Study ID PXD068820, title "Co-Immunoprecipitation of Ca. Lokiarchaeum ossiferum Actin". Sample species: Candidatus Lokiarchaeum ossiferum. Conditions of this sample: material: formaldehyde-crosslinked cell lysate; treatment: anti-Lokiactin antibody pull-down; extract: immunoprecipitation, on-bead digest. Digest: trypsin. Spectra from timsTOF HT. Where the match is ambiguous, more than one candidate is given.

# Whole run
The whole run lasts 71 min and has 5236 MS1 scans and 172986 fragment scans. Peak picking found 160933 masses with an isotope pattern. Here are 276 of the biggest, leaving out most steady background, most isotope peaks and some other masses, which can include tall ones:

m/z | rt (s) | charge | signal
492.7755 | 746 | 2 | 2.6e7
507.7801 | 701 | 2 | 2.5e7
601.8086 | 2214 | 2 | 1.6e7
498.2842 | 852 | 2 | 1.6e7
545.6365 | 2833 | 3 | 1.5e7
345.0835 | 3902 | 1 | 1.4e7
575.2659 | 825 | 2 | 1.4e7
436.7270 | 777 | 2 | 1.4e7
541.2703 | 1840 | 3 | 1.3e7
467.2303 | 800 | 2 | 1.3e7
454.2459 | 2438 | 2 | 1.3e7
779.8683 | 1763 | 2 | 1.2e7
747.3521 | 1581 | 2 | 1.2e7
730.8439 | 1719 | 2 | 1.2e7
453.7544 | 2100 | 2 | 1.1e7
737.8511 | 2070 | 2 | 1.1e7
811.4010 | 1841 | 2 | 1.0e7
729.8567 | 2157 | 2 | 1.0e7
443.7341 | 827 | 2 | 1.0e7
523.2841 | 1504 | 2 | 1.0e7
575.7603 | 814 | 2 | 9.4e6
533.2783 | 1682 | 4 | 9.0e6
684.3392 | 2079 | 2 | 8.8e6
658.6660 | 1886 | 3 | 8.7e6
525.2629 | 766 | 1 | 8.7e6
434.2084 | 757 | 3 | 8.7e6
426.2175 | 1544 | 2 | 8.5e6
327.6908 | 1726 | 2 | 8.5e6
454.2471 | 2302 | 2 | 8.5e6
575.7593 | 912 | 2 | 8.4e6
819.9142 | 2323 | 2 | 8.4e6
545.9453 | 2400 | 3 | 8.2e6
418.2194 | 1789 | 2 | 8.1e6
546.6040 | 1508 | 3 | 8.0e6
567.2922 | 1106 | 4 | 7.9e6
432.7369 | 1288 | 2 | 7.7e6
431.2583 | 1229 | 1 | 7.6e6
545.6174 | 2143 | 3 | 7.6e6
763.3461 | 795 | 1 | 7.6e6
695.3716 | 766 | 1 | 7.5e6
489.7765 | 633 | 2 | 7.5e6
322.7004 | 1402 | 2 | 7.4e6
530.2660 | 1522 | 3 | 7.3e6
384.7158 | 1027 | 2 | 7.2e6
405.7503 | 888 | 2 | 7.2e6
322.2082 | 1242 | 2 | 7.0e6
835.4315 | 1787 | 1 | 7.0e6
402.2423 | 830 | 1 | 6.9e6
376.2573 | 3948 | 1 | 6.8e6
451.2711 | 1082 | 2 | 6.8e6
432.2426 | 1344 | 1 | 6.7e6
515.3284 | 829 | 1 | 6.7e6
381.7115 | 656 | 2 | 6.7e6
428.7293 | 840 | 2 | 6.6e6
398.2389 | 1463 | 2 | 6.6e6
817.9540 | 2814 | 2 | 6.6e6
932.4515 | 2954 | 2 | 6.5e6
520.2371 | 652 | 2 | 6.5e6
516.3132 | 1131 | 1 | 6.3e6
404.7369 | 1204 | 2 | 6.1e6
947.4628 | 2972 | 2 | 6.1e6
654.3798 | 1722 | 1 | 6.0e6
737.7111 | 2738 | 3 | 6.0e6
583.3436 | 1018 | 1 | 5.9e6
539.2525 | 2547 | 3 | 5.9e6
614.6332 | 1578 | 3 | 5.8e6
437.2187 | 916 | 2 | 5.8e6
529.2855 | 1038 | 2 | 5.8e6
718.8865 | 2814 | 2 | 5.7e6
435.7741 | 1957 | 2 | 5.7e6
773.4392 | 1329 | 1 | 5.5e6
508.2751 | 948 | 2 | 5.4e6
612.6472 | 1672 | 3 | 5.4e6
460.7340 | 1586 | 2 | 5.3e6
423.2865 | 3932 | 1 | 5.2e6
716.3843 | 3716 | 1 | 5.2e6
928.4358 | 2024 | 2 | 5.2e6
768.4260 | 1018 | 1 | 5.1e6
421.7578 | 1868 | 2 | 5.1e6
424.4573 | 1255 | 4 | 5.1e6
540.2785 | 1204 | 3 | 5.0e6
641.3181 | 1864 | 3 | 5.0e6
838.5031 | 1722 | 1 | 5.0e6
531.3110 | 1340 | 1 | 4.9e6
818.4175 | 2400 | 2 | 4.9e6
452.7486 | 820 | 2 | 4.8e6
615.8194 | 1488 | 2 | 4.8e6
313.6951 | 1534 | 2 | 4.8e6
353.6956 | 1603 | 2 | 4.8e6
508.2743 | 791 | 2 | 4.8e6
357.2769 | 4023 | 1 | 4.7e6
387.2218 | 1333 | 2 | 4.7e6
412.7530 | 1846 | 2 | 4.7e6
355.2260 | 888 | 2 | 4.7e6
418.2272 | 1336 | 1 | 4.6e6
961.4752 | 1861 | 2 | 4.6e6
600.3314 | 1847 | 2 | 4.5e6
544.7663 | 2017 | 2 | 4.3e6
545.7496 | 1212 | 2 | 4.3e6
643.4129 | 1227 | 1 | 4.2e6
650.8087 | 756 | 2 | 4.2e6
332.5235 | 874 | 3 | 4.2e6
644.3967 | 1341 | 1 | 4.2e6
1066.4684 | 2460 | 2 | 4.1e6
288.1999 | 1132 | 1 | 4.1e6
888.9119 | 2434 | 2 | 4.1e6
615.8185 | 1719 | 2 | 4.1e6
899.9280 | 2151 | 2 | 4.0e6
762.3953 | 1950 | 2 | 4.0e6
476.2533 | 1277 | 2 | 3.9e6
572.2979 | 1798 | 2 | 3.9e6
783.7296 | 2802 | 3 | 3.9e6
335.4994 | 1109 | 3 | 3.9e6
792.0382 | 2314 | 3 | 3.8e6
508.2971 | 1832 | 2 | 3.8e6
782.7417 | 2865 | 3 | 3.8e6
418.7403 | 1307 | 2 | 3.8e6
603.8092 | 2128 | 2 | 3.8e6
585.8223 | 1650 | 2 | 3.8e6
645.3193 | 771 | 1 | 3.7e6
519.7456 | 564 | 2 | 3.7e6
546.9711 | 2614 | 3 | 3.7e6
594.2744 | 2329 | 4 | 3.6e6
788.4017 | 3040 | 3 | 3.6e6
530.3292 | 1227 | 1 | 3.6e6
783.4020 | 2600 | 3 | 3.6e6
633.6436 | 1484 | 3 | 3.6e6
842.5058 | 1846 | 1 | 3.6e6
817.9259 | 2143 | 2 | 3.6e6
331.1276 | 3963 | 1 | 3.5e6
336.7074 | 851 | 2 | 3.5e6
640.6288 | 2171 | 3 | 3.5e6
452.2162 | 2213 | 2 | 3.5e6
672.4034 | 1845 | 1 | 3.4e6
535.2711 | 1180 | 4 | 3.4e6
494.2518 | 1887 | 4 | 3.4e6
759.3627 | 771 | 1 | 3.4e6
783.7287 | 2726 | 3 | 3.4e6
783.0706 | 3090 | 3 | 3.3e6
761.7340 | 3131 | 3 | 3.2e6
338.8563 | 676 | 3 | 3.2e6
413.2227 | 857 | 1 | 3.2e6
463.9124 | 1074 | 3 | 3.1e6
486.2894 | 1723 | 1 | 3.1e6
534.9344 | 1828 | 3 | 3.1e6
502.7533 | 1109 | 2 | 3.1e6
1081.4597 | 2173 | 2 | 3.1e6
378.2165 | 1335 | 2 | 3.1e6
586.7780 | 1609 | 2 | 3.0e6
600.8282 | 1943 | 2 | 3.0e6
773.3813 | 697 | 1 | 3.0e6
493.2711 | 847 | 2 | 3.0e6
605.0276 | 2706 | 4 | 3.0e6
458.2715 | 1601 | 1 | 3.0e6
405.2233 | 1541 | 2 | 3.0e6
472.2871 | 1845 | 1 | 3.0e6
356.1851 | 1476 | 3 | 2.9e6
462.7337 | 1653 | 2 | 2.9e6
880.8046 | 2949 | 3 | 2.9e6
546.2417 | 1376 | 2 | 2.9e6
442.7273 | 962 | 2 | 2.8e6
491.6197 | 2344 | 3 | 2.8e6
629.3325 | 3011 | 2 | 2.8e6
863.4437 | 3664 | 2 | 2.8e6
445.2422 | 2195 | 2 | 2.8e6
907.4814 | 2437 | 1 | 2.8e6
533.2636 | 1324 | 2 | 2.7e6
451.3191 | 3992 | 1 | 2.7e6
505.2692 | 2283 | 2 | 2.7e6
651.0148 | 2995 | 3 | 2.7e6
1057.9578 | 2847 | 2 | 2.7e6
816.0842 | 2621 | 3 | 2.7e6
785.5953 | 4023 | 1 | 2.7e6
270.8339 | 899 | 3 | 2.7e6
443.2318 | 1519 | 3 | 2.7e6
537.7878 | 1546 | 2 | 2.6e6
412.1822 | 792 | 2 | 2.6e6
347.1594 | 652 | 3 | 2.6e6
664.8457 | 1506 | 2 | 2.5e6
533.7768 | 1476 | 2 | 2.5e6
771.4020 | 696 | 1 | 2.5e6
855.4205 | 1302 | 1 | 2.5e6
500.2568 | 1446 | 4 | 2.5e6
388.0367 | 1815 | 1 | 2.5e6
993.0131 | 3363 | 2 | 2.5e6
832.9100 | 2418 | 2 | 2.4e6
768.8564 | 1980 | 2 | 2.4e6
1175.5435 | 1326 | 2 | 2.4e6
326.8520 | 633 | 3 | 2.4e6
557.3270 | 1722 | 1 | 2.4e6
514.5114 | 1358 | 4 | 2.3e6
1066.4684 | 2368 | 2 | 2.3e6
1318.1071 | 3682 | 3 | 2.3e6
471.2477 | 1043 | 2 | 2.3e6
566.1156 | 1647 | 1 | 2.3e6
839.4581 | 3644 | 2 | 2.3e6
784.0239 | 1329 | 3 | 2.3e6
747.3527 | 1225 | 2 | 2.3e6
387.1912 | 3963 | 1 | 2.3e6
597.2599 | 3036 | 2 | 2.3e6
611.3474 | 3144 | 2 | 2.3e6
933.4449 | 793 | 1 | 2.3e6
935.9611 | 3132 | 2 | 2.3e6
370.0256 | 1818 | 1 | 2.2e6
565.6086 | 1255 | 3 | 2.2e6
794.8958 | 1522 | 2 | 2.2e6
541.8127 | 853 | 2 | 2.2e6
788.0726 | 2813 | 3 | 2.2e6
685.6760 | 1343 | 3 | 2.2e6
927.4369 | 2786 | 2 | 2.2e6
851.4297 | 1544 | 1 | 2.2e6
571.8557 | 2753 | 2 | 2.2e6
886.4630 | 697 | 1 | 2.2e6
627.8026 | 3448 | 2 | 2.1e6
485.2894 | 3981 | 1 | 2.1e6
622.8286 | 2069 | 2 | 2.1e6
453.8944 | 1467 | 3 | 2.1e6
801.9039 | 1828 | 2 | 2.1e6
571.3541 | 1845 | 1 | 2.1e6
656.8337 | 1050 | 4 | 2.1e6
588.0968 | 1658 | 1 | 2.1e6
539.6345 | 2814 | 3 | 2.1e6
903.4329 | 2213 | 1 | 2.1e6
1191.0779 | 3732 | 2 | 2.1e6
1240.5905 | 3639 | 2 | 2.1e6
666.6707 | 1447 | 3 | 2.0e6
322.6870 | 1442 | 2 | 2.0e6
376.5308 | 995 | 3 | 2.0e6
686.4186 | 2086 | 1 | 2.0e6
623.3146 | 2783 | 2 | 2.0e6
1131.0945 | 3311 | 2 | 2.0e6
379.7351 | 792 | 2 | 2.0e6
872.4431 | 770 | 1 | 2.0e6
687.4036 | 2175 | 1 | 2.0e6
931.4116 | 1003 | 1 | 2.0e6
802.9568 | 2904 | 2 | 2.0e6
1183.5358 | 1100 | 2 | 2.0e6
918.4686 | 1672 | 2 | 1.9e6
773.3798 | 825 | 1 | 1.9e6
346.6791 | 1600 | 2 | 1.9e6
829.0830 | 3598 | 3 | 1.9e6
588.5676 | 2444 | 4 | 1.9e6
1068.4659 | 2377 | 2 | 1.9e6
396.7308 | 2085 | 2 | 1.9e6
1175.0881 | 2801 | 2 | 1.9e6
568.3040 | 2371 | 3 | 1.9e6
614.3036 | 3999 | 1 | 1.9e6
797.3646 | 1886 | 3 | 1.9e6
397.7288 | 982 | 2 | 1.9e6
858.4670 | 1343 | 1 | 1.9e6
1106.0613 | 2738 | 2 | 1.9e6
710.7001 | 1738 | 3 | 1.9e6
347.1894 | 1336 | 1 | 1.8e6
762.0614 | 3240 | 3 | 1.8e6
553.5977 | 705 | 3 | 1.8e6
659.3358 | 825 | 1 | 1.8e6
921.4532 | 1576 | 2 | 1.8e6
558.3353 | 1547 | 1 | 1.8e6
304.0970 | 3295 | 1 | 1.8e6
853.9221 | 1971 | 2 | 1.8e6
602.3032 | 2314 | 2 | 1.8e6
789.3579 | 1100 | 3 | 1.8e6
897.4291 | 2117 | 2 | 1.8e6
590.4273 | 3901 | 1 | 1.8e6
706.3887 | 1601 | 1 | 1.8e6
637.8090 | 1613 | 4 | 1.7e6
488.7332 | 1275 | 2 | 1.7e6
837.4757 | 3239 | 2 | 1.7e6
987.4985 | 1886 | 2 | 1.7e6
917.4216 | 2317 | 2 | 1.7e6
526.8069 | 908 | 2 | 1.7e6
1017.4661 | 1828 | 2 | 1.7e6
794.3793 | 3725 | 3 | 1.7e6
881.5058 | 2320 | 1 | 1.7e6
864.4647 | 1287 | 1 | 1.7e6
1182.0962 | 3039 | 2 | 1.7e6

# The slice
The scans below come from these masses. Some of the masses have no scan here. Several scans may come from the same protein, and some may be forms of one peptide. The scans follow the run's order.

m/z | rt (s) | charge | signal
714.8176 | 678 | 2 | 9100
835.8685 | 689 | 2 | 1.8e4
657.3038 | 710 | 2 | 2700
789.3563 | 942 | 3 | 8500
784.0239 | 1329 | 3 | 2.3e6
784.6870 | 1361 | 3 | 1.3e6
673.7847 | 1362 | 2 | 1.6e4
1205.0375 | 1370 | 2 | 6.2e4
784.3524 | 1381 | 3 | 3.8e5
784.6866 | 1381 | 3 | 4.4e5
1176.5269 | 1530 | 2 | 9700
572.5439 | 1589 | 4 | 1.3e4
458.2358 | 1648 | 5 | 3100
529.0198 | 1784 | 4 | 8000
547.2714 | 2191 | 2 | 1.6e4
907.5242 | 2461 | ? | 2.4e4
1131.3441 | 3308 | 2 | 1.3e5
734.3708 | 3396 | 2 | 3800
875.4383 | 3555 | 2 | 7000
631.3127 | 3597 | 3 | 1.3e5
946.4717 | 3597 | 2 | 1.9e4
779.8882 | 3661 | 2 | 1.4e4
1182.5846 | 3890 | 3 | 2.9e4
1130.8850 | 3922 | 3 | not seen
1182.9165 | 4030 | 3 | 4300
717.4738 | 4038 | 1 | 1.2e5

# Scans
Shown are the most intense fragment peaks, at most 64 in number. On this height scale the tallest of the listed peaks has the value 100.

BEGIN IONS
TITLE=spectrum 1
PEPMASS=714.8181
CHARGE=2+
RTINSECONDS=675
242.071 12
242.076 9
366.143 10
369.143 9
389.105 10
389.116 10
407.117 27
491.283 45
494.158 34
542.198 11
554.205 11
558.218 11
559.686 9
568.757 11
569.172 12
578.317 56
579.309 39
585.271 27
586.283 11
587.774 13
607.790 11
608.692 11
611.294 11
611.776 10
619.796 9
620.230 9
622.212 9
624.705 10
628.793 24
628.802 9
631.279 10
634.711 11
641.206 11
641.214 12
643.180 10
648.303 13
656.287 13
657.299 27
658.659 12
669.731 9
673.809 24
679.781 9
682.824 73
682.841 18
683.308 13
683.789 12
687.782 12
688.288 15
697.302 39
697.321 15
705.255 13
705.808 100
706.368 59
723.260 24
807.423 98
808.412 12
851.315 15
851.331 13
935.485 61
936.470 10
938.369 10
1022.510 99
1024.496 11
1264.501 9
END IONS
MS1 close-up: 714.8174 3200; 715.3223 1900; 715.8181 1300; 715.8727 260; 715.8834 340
Peak annotations:
491.283: y(5)+
578.317: y(6)+
706.368: y(7)+
807.423: y(8)+
935.485: y(9)+
1022.510: y(10)+
585.271: y(11)++
628.793: y(12)++
657.299: y(13)++
407.117: b(4)+
494.158: b(5)+
622.212: b(6)+
723.260: b(7)+
851.315: b(8)+
938.369: b(9)+
619.796: y(12)-H2O++
648.303: y(13)-H2O++
242.076: b(3)-H2O+
389.116: b(4)-H2O+
558.218: b(6)-CH4SO+
705.255: b(7)-H2O+
1264.501: b(13)-H2O+
705.808: precursor-H2O++
Leading candidate: DGSM[Oxidation]SQTQSGSTVK
ID confidence: confident
Other contenders: nothing close

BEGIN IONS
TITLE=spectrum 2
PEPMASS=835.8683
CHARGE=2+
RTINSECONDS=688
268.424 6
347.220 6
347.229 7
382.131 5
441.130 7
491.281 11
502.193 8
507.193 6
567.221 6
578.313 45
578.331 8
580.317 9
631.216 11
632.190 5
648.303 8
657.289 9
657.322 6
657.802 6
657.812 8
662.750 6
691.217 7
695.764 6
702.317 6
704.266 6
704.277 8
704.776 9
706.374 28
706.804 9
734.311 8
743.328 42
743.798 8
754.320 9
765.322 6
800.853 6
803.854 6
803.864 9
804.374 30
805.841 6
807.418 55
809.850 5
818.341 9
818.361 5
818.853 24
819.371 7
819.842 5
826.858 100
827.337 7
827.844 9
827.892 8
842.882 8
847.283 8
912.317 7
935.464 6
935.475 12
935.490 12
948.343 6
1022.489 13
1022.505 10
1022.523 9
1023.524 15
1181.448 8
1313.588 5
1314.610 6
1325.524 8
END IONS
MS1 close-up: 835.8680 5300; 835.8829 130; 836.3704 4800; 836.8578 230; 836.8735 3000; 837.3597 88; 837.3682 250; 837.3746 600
Compared with scan 1, the neutral mass is about 242.10 Da heavier. Shared peaks include that scan's y(5)+, y(6)+, y(7)+, y(8)+, y(9)+ and y(10)+.
Peak annotations:
347.229: y(3)+
491.281: y(5)+
578.313: y(6)+
706.374: y(7)+
807.418: y(8)+
935.475: y(9)+
1022.505: y(10)+
1313.588: y(13)+
743.328: y(15)++
502.193: b(6)+
648.303: y(13)-H2O++
734.311: y(15)-H2O++
631.216: b(7)-H2O+
632.190: b(7)-NH3+
847.283: b(9)-NH3+
948.343: b(10)-NH3+
803.864: precursor-CH4SO++
826.858: precursor-H2O++
Leading candidate: ANGDGSM[Oxidation]SQTQSGSTVK
ID confidence: confident
Other contenders: nothing close

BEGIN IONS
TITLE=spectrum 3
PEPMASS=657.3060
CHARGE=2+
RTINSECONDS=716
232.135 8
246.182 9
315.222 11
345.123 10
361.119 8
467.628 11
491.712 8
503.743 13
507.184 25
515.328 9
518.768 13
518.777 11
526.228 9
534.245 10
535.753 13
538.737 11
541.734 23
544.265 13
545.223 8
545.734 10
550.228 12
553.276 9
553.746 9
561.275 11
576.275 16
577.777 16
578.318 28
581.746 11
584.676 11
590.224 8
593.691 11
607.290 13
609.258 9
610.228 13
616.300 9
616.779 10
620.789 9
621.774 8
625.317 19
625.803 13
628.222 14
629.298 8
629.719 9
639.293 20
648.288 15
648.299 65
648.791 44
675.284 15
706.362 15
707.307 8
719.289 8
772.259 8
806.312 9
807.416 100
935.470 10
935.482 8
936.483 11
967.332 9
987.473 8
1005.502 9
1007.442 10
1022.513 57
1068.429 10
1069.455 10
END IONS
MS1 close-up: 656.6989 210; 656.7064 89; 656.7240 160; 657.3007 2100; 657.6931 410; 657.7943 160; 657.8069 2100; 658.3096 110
Against scan 1, this peptide measures about 115.02 Da lighter. Shared peaks include that scan's y(6)+, y(7)+, y(8)+, y(9)+ and y(10)+. Shifted by that mass: scan 1's b(6)+ to 507.184 (b(5)+ here).
Peak annotations:
246.182: y(2)+
578.318: y(6)+
706.362: y(7)+
807.416: y(8)+
935.482: y(9)+
1022.513: y(10)+
507.184: b(5)+
1068.429: b(11)+
1005.502: y(10)-NH3+
576.275: y(11)-H2O++
361.119: b(4)-H2O+
590.224: b(6)-H2O+
806.312: b(8)-NH3+
648.299: precursor-H2O++
648.791: precursor-NH3++
Leading candidate: GSM[Oxidation]SQTQSGSTVK
ID confidence: confident
Other contenders: nothing close

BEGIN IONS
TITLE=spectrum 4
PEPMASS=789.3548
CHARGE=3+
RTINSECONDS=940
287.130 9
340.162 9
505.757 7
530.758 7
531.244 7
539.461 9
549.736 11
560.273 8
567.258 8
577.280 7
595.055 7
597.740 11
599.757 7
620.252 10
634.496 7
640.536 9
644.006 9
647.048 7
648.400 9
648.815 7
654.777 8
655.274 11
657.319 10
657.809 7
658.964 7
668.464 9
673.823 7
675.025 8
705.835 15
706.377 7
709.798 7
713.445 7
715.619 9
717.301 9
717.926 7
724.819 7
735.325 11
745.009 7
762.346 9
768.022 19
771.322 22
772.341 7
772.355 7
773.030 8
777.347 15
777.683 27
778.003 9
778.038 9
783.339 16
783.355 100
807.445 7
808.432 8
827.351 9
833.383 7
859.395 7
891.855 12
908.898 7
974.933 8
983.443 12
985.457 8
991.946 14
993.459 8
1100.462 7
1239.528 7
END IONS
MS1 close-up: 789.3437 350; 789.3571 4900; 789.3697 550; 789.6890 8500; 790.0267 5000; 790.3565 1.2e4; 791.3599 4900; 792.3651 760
Peak annotations: no assignments
Leading candidate: not identified

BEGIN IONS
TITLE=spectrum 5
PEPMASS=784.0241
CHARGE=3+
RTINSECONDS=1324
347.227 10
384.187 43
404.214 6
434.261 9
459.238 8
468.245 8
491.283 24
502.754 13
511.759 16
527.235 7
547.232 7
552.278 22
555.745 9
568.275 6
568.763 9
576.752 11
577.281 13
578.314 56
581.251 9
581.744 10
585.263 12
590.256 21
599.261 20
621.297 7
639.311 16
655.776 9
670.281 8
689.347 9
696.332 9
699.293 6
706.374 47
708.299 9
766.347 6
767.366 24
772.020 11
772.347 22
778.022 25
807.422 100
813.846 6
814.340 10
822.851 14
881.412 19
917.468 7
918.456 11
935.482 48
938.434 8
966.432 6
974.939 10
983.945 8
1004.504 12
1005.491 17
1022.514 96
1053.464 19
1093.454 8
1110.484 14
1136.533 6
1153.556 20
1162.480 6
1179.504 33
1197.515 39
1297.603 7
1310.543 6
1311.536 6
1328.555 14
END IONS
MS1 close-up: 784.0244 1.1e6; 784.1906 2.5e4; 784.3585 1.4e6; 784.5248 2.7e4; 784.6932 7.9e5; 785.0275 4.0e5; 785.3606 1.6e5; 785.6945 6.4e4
Compared with scan 2, this peptide measures about 679.33 Da heavier. The peaks in common include that scan's y(3)+, y(5)+, y(6)+, y(7)+, y(8)+, y(9)+ and y(10)+.
Peak annotations:
347.227: y(3)+
434.261: y(4)+
491.283: y(5)+
578.314: y(6)+
706.374: y(7)+
807.422: y(8)+
404.214: y(8)++
935.482: y(9)+
468.245: y(9)++
1022.514: y(10)+
511.759: y(10)++
1153.556: y(11)+
577.281: y(11)++
1297.603: y(13)+
983.945: y(21)++
384.187: b(4)+
552.278: b(6)+
639.311: b(7)+
696.332: b(8)+
767.366: b(9)+
881.412: b(10)+
938.434: b(11)+
1053.464: b(12)+
1110.484: b(13)+
1197.515: b(14)+
1328.555: b(15)+
689.347: y(7)-NH3+
917.468: y(9)-H2O+
918.456: y(9)-NH3+
459.238: y(9)-H2O++
1004.504: y(10)-H2O+
1005.491: y(10)-NH3+
502.754: y(10)-H2O++
1136.533: y(11)-NH3+
568.275: y(11)-H2O++
568.763: y(11)-NH3++
974.939: y(21)-H2O++
621.297: b(7)-H2O+
1093.454: b(13)-NH3+
1179.504: b(14)-H2O+
1310.543: b(15)-H2O+
1311.536: b(15)-NH3+
778.022: precursor-H2O+++
Leading candidate: APNTPASGANGDGSMSQTQSGSTVK
ID confidence: confident
Other contenders: nothing close

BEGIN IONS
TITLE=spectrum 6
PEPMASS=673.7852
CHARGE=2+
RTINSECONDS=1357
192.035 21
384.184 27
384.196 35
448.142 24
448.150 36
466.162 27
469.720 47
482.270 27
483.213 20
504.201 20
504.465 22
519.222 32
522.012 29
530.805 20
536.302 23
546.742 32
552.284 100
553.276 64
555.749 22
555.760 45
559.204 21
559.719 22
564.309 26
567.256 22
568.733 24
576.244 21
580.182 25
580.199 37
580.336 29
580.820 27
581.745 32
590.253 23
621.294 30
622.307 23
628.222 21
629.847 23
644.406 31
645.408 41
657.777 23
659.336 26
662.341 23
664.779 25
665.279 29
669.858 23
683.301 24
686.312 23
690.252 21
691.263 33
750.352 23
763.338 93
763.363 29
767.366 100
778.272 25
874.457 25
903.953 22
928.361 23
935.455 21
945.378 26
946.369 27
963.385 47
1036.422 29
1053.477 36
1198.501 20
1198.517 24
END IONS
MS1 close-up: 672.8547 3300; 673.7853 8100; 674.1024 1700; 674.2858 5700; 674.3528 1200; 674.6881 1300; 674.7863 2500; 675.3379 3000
Compared with scan 5, the neutral mass is about 1003.49 Da lighter. Recurring here: that scan's b(4)+, b(6)+, b(9)+ and b(12)+.
Peak annotations:
466.162: y(5)+
580.199: y(6)+
963.385: y(11)+
384.184: b(4)+
552.284: b(6)+
767.366: b(9)+
1053.477: b(12)+
448.150: y(5)-H2O+
690.252: y(8)-H2O+
778.272: y(9)-NH3+
945.378: y(11)-H2O+
946.369: y(11)-NH3+
621.294: b(7)-H2O+
750.352: b(9)-NH3+
1036.422: b(12)-NH3+
664.779: precursor-H2O++
665.279: precursor-NH3++
Leading candidate: APNTPASGANGDGSM
ID confidence: leaning
Other contenders: nothing close

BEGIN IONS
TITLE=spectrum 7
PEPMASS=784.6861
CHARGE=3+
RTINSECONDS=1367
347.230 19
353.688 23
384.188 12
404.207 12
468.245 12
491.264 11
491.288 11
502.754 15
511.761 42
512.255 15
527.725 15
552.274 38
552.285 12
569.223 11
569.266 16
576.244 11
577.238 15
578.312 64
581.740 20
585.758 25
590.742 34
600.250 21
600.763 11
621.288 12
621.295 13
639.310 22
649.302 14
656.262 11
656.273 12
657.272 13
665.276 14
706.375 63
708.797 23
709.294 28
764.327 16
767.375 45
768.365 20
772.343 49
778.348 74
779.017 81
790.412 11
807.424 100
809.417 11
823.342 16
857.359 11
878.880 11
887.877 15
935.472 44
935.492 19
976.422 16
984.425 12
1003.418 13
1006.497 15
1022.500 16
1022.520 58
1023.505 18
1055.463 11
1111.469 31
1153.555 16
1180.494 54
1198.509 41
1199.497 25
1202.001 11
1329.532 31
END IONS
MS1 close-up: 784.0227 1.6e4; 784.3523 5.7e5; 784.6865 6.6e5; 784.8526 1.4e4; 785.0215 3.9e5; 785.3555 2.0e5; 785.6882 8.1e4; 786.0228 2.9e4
Peak annotations:
347.230: y(3)+
491.288: y(5)+
578.312: y(6)+
706.375: y(7)+
353.688: y(7)++
807.424: y(8)+
404.207: y(8)++
935.472: y(9)+
468.245: y(9)++
1022.520: y(10)+
511.761: y(10)++
1153.555: y(11)+
649.302: y(13)++
984.425: y(21)++
384.188: b(4)+
552.274: b(6)+
639.310: b(7)+
767.375: b(9)+
1111.469: b(13)+
1198.509: b(14)+
1329.532: b(15)+
502.754: y(10)-H2O++
621.295: b(7)-H2O+
1180.494: b(14)-H2O+
778.348: precursor-H2O+++
Leading candidate: APNTPASGAN[Deamidated]GDGSMSQTQSGSTVK selected as M+1
ID confidence: fairly confident
Other contenders: nothing close

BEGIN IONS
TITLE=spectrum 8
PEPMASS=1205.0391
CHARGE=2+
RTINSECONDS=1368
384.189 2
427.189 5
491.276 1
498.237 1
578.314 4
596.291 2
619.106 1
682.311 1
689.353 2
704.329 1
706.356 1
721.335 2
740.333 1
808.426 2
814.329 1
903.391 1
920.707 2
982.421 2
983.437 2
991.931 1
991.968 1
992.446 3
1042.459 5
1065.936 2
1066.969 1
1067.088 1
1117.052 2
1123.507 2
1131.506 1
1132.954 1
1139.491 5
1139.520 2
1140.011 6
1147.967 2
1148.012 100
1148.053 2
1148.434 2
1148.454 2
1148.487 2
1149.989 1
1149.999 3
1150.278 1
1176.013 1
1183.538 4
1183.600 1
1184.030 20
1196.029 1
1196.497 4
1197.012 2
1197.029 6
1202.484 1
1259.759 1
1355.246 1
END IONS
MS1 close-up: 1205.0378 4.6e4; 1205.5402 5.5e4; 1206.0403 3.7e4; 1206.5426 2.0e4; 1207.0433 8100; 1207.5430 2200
Peak annotations:
491.276: y(5)+
578.314: y(6)+
706.356: y(7)+
991.931: y(21)++
1042.459: y(22)++
1148.012: y(24)++
427.189: b(4)+
682.311: b(7)+
689.353: y(7)-NH3+
983.437: y(21)-NH3++
1139.491: y(24)-NH3++
721.335: b(8)-H2O+
1196.029: precursor-H2O++
1196.497: precursor-NH3++
Leading candidate: [Carbamyl]-APNTPASGANGDGSM[Oxidation]SQTQSGSTVK
ID confidence: tentative
Other contenders: nothing close

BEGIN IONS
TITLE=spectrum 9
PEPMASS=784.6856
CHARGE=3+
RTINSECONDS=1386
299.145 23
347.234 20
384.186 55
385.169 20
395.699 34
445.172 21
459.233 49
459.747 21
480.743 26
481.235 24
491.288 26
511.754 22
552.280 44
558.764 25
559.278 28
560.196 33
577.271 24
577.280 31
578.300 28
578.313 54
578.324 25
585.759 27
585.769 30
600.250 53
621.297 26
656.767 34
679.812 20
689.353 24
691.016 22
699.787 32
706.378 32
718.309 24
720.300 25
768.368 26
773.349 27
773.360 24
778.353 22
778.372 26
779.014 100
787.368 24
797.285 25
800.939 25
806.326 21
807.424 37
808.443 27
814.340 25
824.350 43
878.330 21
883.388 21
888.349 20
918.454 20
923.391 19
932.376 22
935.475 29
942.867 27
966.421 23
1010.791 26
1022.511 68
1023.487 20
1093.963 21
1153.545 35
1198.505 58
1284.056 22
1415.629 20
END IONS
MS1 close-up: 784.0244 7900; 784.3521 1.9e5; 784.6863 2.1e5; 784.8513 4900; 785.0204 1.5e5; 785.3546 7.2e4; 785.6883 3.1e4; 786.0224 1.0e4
Peak annotations:
347.234: y(3)+
491.288: y(5)+
578.313: y(6)+
706.378: y(7)+
807.424: y(8)+
935.475: y(9)+
1022.511: y(10)+
511.754: y(10)++
1153.545: y(11)+
577.280: y(11)++
384.186: b(4)+
481.235: b(5)+
552.280: b(6)+
1198.505: b(14)+
689.353: y(7)-NH3+
395.699: y(8)-NH3++
918.454: y(9)-NH3+
459.233: y(9)-H2O++
621.297: b(7)-H2O+
778.353: precursor-H2O+++
Leading candidate: APNTPASGAN[Deamidated]GDGSMSQTQSGSTVK selected as M+1
ID confidence: fairly confident
Other contenders: nothing close

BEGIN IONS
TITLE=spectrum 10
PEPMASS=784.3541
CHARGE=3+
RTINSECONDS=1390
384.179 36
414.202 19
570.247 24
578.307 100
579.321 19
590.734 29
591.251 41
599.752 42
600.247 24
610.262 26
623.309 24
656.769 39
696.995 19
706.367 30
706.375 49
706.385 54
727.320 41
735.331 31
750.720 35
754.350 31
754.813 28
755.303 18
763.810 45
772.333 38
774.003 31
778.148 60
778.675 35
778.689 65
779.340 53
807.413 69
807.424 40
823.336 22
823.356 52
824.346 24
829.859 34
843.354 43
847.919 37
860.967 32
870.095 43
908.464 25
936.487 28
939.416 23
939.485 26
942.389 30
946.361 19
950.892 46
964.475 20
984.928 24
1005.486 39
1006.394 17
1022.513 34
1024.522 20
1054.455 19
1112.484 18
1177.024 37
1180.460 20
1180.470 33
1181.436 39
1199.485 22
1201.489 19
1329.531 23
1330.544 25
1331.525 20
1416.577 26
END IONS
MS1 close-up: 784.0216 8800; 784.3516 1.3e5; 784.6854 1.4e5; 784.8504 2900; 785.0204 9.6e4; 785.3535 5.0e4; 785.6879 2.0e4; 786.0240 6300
Compared with scan 5, the neutral mass is about 0.99 Da heavier. The peaks in common include scan 5's y(6)+, y(7)+, y(8)+ and y(10)+. Shifted by that mass: scan 5's b(11)+ to 939.416, b(12)+ to 1054.455, b(15)+ to 1329.531.
Peak annotations:
578.307: y(6)+
706.375: y(7)+
807.424: y(8)+
1022.513: y(10)+
735.331: y(15)++
939.416: b(11)+
1054.455: b(12)+
1329.531: b(15)+
1416.577: b(16)+
1005.486: y(10)-NH3+
1180.470: b(14)-H2O+
778.675: precursor-NH3+++
1330.544: b(15)+ isotope
Leading candidate: APNTPASGAN[Deamidated]GDGSMSQTQSGSTVK
ID confidence: leaning
Other contenders: APN[Deamidated]TPASGANGDGSMSQTQSGSTVK - doubtful
The peaks do not settle the modification site.

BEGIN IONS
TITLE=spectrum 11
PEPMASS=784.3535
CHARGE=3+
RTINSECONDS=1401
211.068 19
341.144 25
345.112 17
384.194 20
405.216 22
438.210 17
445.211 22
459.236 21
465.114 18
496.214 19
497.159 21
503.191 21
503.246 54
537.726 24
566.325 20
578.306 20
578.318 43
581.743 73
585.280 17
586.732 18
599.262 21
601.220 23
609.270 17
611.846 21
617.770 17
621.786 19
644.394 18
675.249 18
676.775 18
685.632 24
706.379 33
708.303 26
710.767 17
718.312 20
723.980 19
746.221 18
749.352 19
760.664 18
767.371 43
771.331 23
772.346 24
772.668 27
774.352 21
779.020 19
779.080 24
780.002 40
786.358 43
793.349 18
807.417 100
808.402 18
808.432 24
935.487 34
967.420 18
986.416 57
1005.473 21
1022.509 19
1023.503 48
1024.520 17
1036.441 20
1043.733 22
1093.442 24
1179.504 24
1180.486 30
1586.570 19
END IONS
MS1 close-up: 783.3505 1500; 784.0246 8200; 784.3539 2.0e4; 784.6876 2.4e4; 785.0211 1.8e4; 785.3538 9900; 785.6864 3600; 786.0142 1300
Peak annotations:
578.318: y(6)+
706.379: y(7)+
807.417: y(8)+
935.487: y(9)+
1022.509: y(10)+
384.194: b(4)+
767.371: b(9)+
459.236: y(9)-H2O++
1005.473: y(10)-NH3+
503.246: y(10)-NH3++
749.352: b(9)-H2O+
1036.441: b(12)-NH3+
1093.442: b(13)-NH3+
1179.504: b(14)-H2O+
1180.486: b(14)-NH3+
Leading candidate: APNTPASGANGDGSMSQTQSGSTVK selected as M+1
ID confidence: tentative
Other contenders: APNTPASGAN[Deamidated]GDGSMSQTQSGSTVK - doubtful; APNTPASGANGDGSMSQ[Deamidated]TQSGSTVK - doubtful

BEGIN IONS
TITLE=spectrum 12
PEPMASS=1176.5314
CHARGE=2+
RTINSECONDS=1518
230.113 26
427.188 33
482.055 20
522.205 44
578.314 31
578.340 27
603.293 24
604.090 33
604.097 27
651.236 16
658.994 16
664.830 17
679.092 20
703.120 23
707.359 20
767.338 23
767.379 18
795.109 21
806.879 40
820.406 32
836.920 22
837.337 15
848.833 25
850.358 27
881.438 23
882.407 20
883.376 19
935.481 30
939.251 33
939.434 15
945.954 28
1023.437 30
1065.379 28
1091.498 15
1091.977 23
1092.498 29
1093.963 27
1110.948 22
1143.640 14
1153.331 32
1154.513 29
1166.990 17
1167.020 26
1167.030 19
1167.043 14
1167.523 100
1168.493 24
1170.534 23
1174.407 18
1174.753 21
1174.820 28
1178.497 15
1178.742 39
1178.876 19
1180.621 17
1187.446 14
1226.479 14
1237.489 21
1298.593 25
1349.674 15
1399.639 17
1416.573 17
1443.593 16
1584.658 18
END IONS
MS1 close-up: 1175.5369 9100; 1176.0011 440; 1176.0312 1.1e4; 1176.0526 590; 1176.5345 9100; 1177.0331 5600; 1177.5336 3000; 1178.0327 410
Peak annotations:
578.314: y(6)+
707.359: y(7)+
1154.513: y(11)+
1298.593: y(13)+
1584.658: y(16)+
1091.977: y(23)++
767.379: b(9)+
1167.020: precursor-H2O++
1167.523: precursor-NH3++
Leading candidate: APNTPASGANGDGSMSQTQ[Deamidated]SGSTVK selected as M+1
ID confidence: doubtful
Other contenders: APNTPASGAN[Deamidated]GDGSMSQTQSGSTVK selected as M+1 - doubtful; APNTPASGAN[Deamidated]GDGSMSQTQ[Deamidated]SGSTVK - doubtful
The 1 Da shift has two readings: isotope or deamidation.

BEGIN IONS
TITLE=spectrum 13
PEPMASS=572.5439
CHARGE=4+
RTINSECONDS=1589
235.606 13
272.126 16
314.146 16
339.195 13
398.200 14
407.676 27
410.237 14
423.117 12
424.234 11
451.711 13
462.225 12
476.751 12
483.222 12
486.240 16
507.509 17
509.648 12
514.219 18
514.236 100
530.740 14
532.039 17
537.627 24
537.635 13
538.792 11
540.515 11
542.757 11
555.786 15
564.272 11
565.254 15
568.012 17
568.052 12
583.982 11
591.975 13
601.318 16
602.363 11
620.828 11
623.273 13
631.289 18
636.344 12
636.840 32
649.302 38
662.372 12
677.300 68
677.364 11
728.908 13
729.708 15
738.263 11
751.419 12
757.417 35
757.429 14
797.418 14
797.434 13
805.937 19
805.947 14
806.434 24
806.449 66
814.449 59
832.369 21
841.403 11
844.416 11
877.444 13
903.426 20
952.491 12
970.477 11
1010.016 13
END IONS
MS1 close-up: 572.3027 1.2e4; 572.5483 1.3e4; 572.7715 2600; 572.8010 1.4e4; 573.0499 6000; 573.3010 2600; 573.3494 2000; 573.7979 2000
Peak annotations:
602.363: y(5)+
814.449: y(7)+
601.318: y(10)++
636.840: y(11)++
728.908: y(13)++
757.417: y(14)++
805.937: y(15)++
537.627: y(15)+++
591.975: y(16)+++
514.236: b(4)+
677.300: b(5)+
451.711: b(8)++
797.418: y(7)-NH3+
797.434: y(15)-NH3++
407.676: b(7)-NH3++
486.240: a(4)+
649.302: a(5)+
568.052: precursor-H2O++++
410.237: PGAIA internal
806.434: y(15)++ isotope
Leading candidate: RDQNYPGAIAIHHPN[Deamidated]VAEKR
ID confidence: fairly confident
Other contenders: nothing close

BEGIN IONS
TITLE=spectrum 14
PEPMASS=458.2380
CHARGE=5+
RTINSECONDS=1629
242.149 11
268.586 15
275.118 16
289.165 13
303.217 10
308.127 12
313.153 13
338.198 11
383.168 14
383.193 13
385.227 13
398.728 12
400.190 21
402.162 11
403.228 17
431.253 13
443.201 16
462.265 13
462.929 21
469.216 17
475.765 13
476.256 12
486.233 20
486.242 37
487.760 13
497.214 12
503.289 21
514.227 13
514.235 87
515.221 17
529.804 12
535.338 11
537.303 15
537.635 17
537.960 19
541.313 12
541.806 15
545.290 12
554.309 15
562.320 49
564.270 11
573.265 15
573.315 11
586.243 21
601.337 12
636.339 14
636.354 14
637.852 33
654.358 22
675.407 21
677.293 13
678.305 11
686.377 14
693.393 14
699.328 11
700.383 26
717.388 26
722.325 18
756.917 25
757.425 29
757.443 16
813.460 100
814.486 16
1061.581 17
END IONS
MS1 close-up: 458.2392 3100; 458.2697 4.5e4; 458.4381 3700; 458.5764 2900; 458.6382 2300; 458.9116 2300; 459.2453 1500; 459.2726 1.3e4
Peak annotations:
303.217: y(2)+
503.289: y(4)+
813.460: y(7)+
475.765: y(8)++
636.354: y(11)++
462.265: y(12)+++
756.917: y(14)++
537.303: y(15)+++
400.190: b(3)+
514.235: b(4)+
677.293: b(5)+
383.168: b(3)-NH3+
497.214: b(4)-NH3+
443.201: b(8)-NH3++
486.242: a(4)+
242.149: GAI internal
537.635: y(15)+++ isotope
757.425: y(14)++ isotope
Leading candidate: RDQNYPGAIAIHHPNVAEKR selected as M+1
ID confidence: doubtful
Other contenders: RDQNYPGAIAIHHPN[Deamidated]VAEKR - doubtful
The 1 Da shift has two readings: isotope or deamidation.

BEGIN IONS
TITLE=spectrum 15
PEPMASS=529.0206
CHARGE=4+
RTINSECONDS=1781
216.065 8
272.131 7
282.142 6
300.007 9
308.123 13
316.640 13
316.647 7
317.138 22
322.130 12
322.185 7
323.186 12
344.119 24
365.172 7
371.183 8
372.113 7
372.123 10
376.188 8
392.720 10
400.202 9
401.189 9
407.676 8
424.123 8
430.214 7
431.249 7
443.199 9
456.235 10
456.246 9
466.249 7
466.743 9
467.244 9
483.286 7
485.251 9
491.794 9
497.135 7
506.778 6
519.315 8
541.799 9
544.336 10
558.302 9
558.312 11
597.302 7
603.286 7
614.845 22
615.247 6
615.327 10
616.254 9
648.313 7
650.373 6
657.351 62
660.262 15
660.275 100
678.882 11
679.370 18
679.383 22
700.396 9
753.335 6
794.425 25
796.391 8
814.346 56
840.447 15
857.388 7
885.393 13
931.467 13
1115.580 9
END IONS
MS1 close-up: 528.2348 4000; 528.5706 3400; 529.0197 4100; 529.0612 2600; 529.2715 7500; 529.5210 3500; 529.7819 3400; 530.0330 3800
Peak annotations:
657.351: y(6)+
794.425: y(7)+
931.467: y(8)+
466.249: y(8)++
1115.580: y(10)+
558.302: y(10)++
614.845: y(11)++
650.373: y(12)++
678.882: y(13)++
272.131: b(2)+
660.275: b(5)+
814.346: b(7)+
407.676: b(7)++
885.393: b(8)+
443.199: b(8)++
322.130: b(5)-NH3++
857.388: a(8)+
322.185: AIH internal
Leading candidate: RDQN[Ammonia-loss]YPGAIAIHHPNVAEK
ID confidence: tentative
Other contenders: RDQ[Ammonia-loss]NYPGAIAIHHPNVAEK - doubtful
The peaks do not settle the modification site.

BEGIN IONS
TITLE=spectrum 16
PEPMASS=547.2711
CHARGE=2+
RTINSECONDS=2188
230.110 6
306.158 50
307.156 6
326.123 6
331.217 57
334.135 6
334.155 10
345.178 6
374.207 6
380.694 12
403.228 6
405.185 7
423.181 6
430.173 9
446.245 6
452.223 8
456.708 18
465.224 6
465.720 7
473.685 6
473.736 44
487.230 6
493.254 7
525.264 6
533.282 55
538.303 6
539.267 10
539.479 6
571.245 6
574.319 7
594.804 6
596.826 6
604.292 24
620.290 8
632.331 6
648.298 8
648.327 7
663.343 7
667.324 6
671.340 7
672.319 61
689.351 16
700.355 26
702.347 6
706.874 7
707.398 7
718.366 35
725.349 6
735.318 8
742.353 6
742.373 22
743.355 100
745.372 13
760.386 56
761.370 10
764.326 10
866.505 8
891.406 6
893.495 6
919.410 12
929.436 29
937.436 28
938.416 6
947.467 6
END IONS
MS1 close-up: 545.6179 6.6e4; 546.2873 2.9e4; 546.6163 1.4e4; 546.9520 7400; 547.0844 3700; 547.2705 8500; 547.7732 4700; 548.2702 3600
Peak annotations:
331.217: y(2)+
446.245: y(3)+
632.331: y(4)+
689.351: y(5)+
345.178: y(5)++
760.386: y(6)+
380.694: y(6)++
473.736: y(7)++
334.155: b(2)+
405.185: b(3)+
648.298: b(5)+
919.410: b(7)+
671.340: y(5)-H2O+
672.319: y(5)-NH3+
742.373: y(6)-H2O+
743.355: y(6)-NH3+
929.436: y(7)-NH3+
465.224: y(7)-NH3++
306.158: a(2)+
430.173: AGWD internal
Leading candidate: FWAGWDRR
ID confidence: confident
Other contenders: nothing close

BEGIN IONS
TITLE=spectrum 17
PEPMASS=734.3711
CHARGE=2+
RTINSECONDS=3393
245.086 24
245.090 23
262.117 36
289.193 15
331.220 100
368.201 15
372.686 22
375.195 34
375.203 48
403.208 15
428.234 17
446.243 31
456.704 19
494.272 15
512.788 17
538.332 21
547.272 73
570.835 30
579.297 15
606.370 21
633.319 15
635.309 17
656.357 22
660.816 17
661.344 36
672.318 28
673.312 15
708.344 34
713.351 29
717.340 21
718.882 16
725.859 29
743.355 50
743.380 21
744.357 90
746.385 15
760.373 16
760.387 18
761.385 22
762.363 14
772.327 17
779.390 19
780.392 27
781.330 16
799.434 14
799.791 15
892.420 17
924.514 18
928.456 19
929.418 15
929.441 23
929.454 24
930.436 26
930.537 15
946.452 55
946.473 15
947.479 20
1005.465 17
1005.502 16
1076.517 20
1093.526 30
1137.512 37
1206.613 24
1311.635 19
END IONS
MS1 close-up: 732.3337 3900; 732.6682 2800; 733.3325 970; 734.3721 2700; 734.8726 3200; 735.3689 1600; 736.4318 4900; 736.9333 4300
Against scan 16, this peptide measures about 374.20 Da heavier. Shared peaks include that scan's y(2)+, y(3)+ and y(6)+. Shifted by that mass: that scan's b(2)+ to 708.344 (b(5)+ here), b(3)+ to 779.390 (b(6)+ here).
Peak annotations:
331.220: y(2)+
446.243: y(3)+
760.387: y(6)+
946.473: y(7)+
1093.526: y(8)+
547.272: y(8)++
1206.613: y(9)+
262.117: b(2)+
375.203: b(3)+
708.344: b(5)+
779.390: b(6)+
1137.512: b(9)+
428.234: y(3)-H2O+
672.318: y(5)-NH3+
743.355: y(6)-NH3+
928.456: y(7)-H2O+
929.441: y(7)-NH3+
1076.517: y(8)-NH3+
245.090: b(2)-NH3+
761.385: b(6)-H2O+
762.363: b(6)-NH3+
1005.465: b(8)-NH3+
725.859: precursor-NH3++
930.436: y(7)-NH3+ isotope
Leading candidate: FNLFWAGWDRR
ID confidence: confident
Other contenders: nothing close

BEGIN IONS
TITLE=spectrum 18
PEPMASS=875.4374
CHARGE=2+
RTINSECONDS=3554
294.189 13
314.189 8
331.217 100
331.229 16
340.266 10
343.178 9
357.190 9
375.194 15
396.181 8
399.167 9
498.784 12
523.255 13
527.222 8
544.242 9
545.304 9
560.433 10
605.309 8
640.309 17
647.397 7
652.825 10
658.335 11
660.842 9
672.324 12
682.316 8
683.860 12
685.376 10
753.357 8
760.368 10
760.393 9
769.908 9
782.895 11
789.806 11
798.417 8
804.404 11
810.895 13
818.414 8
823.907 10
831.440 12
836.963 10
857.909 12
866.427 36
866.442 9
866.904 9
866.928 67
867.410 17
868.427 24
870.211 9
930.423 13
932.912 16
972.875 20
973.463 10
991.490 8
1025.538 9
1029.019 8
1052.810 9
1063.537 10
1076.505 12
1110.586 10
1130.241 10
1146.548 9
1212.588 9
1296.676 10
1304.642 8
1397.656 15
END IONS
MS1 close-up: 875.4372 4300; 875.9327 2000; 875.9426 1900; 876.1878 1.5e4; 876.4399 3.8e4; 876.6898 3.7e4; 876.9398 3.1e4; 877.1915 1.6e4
Compared with scan 17, the neutral mass is about 282.13 Da heavier. The peaks in common include scan 17's y(2)+ and y(6)+. Shifted by that mass: that scan's b(2)+ to 544.242 (b(5)+ here).
Peak annotations:
331.217: y(2)+
760.393: y(6)+
660.842: y(10)++
818.414: y(13)++
544.242: b(5)+
804.404: b(7)+
1304.642: b(11)+
314.189: y(2)-NH3+
672.324: y(5)-NH3+
1076.505: y(8)-NH3+
527.222: b(5)-NH3+
640.309: b(6)-NH3+
973.463: b(8)-NH3+
866.427: precursor-H2O++
866.928: precursor-NH3++
Leading candidate: NPAFNLFWAGWDRR
ID confidence: confident
Other contenders: nothing close

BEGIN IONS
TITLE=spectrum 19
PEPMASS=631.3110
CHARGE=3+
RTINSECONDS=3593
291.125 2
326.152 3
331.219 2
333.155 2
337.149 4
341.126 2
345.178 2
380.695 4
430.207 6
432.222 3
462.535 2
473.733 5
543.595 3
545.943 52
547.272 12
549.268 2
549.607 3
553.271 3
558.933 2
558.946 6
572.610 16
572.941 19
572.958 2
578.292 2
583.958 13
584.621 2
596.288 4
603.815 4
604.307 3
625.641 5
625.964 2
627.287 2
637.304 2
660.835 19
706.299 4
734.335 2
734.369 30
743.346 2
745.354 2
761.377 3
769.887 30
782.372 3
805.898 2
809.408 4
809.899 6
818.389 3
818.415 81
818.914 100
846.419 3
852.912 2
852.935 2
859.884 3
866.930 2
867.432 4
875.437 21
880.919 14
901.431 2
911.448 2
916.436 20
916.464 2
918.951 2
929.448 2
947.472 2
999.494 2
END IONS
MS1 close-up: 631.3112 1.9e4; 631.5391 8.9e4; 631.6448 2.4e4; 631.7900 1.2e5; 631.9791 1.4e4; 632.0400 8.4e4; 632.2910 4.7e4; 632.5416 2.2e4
Against scan 18, this peptide measures about 142.05 Da heavier. Recurring here: that scan's y(2)+, y(10)++ and y(13)++.
Peak annotations:
331.219: y(2)+
345.178: y(5)++
380.695: y(6)++
473.733: y(7)++
547.272: y(8)++
603.815: y(9)++
660.835: y(10)++
734.369: y(11)++
769.887: y(12)++
818.415: y(13)++
545.943: y(13)+++
875.437: y(14)++
583.958: y(14)+++
761.377: y(12)-NH3++
809.408: y(13)-H2O++
809.899: y(13)-NH3++
866.930: y(14)-NH3++
337.149: b(4)-NH3+
929.448: b(9)-NH3+
625.641: precursor-NH3+++
333.155: AFN internal
430.207: NPAF internal
818.914: y(13)++ isotope
867.432: y(14)-NH3++ isotope
Leading candidate: AANPAFNLFWAGWDRR
ID confidence: confident
Other contenders: nothing close

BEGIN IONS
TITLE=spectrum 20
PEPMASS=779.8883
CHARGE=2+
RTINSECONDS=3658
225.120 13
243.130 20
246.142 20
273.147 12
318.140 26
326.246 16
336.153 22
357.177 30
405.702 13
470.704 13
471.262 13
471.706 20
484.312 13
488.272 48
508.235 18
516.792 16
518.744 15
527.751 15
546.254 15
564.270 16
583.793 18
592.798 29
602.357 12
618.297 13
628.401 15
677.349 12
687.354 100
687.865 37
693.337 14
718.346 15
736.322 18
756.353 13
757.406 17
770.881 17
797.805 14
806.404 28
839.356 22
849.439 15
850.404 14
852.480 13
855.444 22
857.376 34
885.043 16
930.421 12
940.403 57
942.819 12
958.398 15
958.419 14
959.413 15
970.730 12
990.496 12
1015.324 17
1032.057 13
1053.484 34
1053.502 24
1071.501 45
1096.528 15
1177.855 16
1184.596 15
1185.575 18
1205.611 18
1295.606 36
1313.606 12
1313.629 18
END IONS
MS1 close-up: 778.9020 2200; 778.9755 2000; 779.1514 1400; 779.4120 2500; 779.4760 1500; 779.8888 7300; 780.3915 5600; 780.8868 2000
Peak annotations:
246.142: y(2)+
488.272: y(4)+
336.153: b(3)+
508.235: b(5)+
857.376: b(8)+
958.419: b(9)+
1071.501: b(10)+
1184.596: b(11)+
1313.629: b(12)+
357.177: y(3)-H2O+
1205.611: y(11)-H2O+
318.140: b(3)-H2O+
839.356: b(8)-H2O+
940.403: b(9)-H2O+
1053.484: b(10)-H2O+
1295.606: b(12)-H2O+
930.421: a(9)+
770.881: precursor-H2O++
Leading candidate: ATYATSDFTLLELN
ID confidence: confident
Other contenders: nothing close

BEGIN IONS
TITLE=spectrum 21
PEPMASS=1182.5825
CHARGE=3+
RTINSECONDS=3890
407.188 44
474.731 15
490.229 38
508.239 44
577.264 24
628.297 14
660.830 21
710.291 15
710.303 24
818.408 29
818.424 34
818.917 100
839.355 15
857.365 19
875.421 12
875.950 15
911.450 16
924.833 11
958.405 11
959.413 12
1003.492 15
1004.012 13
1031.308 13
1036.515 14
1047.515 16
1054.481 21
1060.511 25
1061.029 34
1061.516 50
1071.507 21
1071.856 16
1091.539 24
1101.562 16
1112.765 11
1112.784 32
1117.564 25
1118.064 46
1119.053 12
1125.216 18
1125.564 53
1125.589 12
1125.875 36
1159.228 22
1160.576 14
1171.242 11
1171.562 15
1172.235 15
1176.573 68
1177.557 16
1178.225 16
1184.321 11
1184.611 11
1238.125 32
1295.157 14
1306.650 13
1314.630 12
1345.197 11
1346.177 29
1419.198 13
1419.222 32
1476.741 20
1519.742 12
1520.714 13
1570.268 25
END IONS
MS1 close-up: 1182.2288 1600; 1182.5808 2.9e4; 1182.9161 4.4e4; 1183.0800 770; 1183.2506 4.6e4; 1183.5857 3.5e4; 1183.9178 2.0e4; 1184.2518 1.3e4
Relative to scan 19, this peptide measures about 1653.81 Da heavier. The peaks in common include that scan's y(10)++, y(13)++ and y(14)++.
Peak annotations:
660.830: y(10)++
818.408: y(13)++
875.421: y(14)++
1003.492: y(17)++
1060.511: y(18)++
1238.125: y(21)++
1345.197: y(23)++
1519.742: y(26)++
1570.268: y(27)++
1125.216: y(29)+++
407.188: b(4)+
508.239: b(5)+
710.303: b(7)+
857.365: b(8)+
958.405: b(9)+
1071.507: b(10)+
490.229: b(5)-H2O+
577.264: b(6)-H2O+
839.355: b(8)-H2O+
1176.573: precursor-H2O+++
959.413: b(9)+ isotope
Leading candidate: ATYATSDFTLLELNNAANPAFNLFWAGWDRR
ID confidence: fairly confident
Other contenders: nothing close

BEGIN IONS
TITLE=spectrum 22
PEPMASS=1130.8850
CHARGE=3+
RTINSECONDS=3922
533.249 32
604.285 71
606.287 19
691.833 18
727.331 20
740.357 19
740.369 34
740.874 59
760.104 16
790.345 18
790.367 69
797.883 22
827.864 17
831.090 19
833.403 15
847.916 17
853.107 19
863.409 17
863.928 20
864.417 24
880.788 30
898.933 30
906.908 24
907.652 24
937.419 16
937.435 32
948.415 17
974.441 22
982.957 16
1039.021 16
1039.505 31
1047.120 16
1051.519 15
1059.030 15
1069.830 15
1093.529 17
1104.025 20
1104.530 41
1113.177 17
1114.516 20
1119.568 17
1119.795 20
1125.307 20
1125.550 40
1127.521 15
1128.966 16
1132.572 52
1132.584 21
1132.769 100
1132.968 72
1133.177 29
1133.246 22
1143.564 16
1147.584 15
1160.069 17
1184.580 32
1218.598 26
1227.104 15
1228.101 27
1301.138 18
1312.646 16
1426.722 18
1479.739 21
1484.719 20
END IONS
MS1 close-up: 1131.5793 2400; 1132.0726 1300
Peak annotations:
533.249: y(4)+
604.285: y(5)+
790.367: y(6)+
937.435: y(7)+
691.833: y(11)++
1479.739: y(12)+
740.357: y(12)++
1039.021: y(18)++
1160.069: y(20)++
1184.580: b(11)+
1426.722: b(13)+
Leading candidate: ATYATSDFTLLELNNAANPAFNLFWAGWDR selected as M+1
ID confidence: tentative
Other contenders: ATYATSDFTLLELNNAAN[Deamidated]PAFNLFWAGWDR - doubtful; ATYATSDFTLLELNN[Deamidated]AANPAFNLFWAGWDR - doubtful; ATYATSDFTLLELN[Deamidated]NAANPAFNLFWAGWDR - doubtful

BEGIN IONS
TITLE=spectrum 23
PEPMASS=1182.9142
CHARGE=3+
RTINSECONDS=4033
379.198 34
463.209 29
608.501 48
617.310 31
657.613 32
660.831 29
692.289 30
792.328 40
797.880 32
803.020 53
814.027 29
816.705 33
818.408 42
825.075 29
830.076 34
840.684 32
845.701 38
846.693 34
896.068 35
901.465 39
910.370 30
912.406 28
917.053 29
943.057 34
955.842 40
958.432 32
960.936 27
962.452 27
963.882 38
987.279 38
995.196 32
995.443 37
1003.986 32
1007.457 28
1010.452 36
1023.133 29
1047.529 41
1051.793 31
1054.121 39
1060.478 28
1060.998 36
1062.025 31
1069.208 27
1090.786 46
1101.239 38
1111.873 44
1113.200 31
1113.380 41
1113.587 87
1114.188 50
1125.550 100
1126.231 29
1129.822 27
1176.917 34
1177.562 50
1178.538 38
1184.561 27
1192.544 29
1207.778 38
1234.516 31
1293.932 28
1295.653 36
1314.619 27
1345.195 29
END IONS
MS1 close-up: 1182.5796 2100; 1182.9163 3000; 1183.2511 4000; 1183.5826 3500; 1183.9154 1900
Peak annotations:
660.831: y(10)++
818.408: y(13)++
1003.986: y(17)++
1060.998: y(18)++
958.432: b(9)+
1184.561: b(11)+
692.289: b(7)-H2O+
1176.917: precursor-H2O+++
Leading candidate: ATYATSDFTLLELNNAAN[Deamidated]PAFNLFWAGWDRR
ID confidence: doubtful
Other contenders: ATYATSDFTLLELNN[Deamidated]AANPAFNLFWAGWDRR - doubtful; ATYATSDFTLLELNNAANPAFNLFWAGWDRR selected as M+1 - doubtful

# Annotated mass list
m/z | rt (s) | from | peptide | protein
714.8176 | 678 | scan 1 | DGSM[Oxidation]SQTQSGSTVK | Protease 1 (P15636) of Achromobacter lyticus, a contaminant
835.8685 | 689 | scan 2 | ANGDGSM[Oxidation]SQTQSGSTVK | Protease 1 (P15636) of Achromobacter lyticus, a contaminant
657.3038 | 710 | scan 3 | GSM[Oxidation]SQTQSGSTVK | Protease 1 (P15636) of Achromobacter lyticus, a contaminant
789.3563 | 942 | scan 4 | no label | -
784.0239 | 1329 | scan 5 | APNTPASGANGDGSMSQTQSGSTVK | Protease 1 (P15636) of Achromobacter lyticus, a contaminant
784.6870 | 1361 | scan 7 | APNTPASGAN[Deamidated]GDGSMSQTQSGSTVK selected as M+1 | Protease 1 (P15636) of Achromobacter lyticus, a contaminant
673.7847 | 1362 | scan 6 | APNTPASGANGDGSM (uncertain) | Protease 1 (P15636) of Achromobacter lyticus, a contaminant, if the peptide is right
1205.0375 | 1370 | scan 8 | [Carbamyl]-APNTPASGANGDGSM[Oxidation]SQTQSGSTVK (only a guess) | Protease 1 (P15636) of Achromobacter lyticus, a contaminant, if the peptide is right
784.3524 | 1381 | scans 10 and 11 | APNTPASGAN[Deamidated]GDGSMSQTQSGSTVK (site uncertain) | Protease 1 (P15636) of Achromobacter lyticus, a contaminant
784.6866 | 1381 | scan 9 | APNTPASGAN[Deamidated]GDGSMSQTQSGSTVK selected as M+1 | Protease 1 (P15636) of Achromobacter lyticus, a contaminant
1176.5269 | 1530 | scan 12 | APNTPASGANGDGSMSQTQ[Deamidated]SGSTVK selected as M+1 (only a guess) | Protease 1 (P15636) of Achromobacter lyticus, a contaminant, if the peptide is right
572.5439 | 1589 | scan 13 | RDQNYPGAIAIHHPN[Deamidated]VAEKR | Protease 1 (P15636) of Achromobacter lyticus, a contaminant
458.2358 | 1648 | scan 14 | RDQNYPGAIAIHHPNVAEKR selected as M+1 (only a guess) | Protease 1 (P15636) of Achromobacter lyticus, a contaminant, if the peptide is right
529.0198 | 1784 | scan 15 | RDQN[Ammonia-loss]YPGAIAIHHPNVAEK (uncertain) | Protease 1 (P15636) of Achromobacter lyticus, a contaminant, if the peptide is right
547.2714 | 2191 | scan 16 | FWAGWDRR | Protease 1 (P15636) of Achromobacter lyticus, a contaminant
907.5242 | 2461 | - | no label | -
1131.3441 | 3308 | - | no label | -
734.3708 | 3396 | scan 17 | FNLFWAGWDRR | Protease 1 (P15636) of Achromobacter lyticus, a contaminant
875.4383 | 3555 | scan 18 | NPAFNLFWAGWDRR | Protease 1 (P15636) of Achromobacter lyticus, a contaminant
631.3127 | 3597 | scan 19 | AANPAFNLFWAGWDRR | Protease 1 (P15636) of Achromobacter lyticus, a contaminant
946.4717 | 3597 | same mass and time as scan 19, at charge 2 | AANPAFNLFWAGWDRR | Protease 1 (P15636) of Achromobacter lyticus, a contaminant
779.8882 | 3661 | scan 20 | ATYATSDFTLLELN | Protease 1 (P15636) of Achromobacter lyticus, a contaminant
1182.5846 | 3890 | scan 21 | ATYATSDFTLLELNNAANPAFNLFWAGWDRR | Protease 1 (P15636) of Achromobacter lyticus, a contaminant
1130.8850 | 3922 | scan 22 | ATYATSDFTLLELNNAANPAFNLFWAGWDR selected as M+1 (modification uncertain) | Protease 1 (P15636) of Achromobacter lyticus, a contaminant
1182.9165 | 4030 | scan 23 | ATYATSDFTLLELNNAAN[Deamidated]PAFNLFWAGWDRR (only a guess) | Protease 1 (P15636) of Achromobacter lyticus, a contaminant, if the peptide is right
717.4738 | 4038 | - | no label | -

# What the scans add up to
- Scans 1, 2, 3, 5, 7, 9, 10, 11, 13, 16, 17, 18, 19, 20, 21 and 22: 12 peptides of Protease 1 (P15636, Achromobacter lyticus), a common contaminant. These scans cover residues 287-361 of its 653 residues. Scans 6, 8, 12, 14, 15 and 23 may belong here too.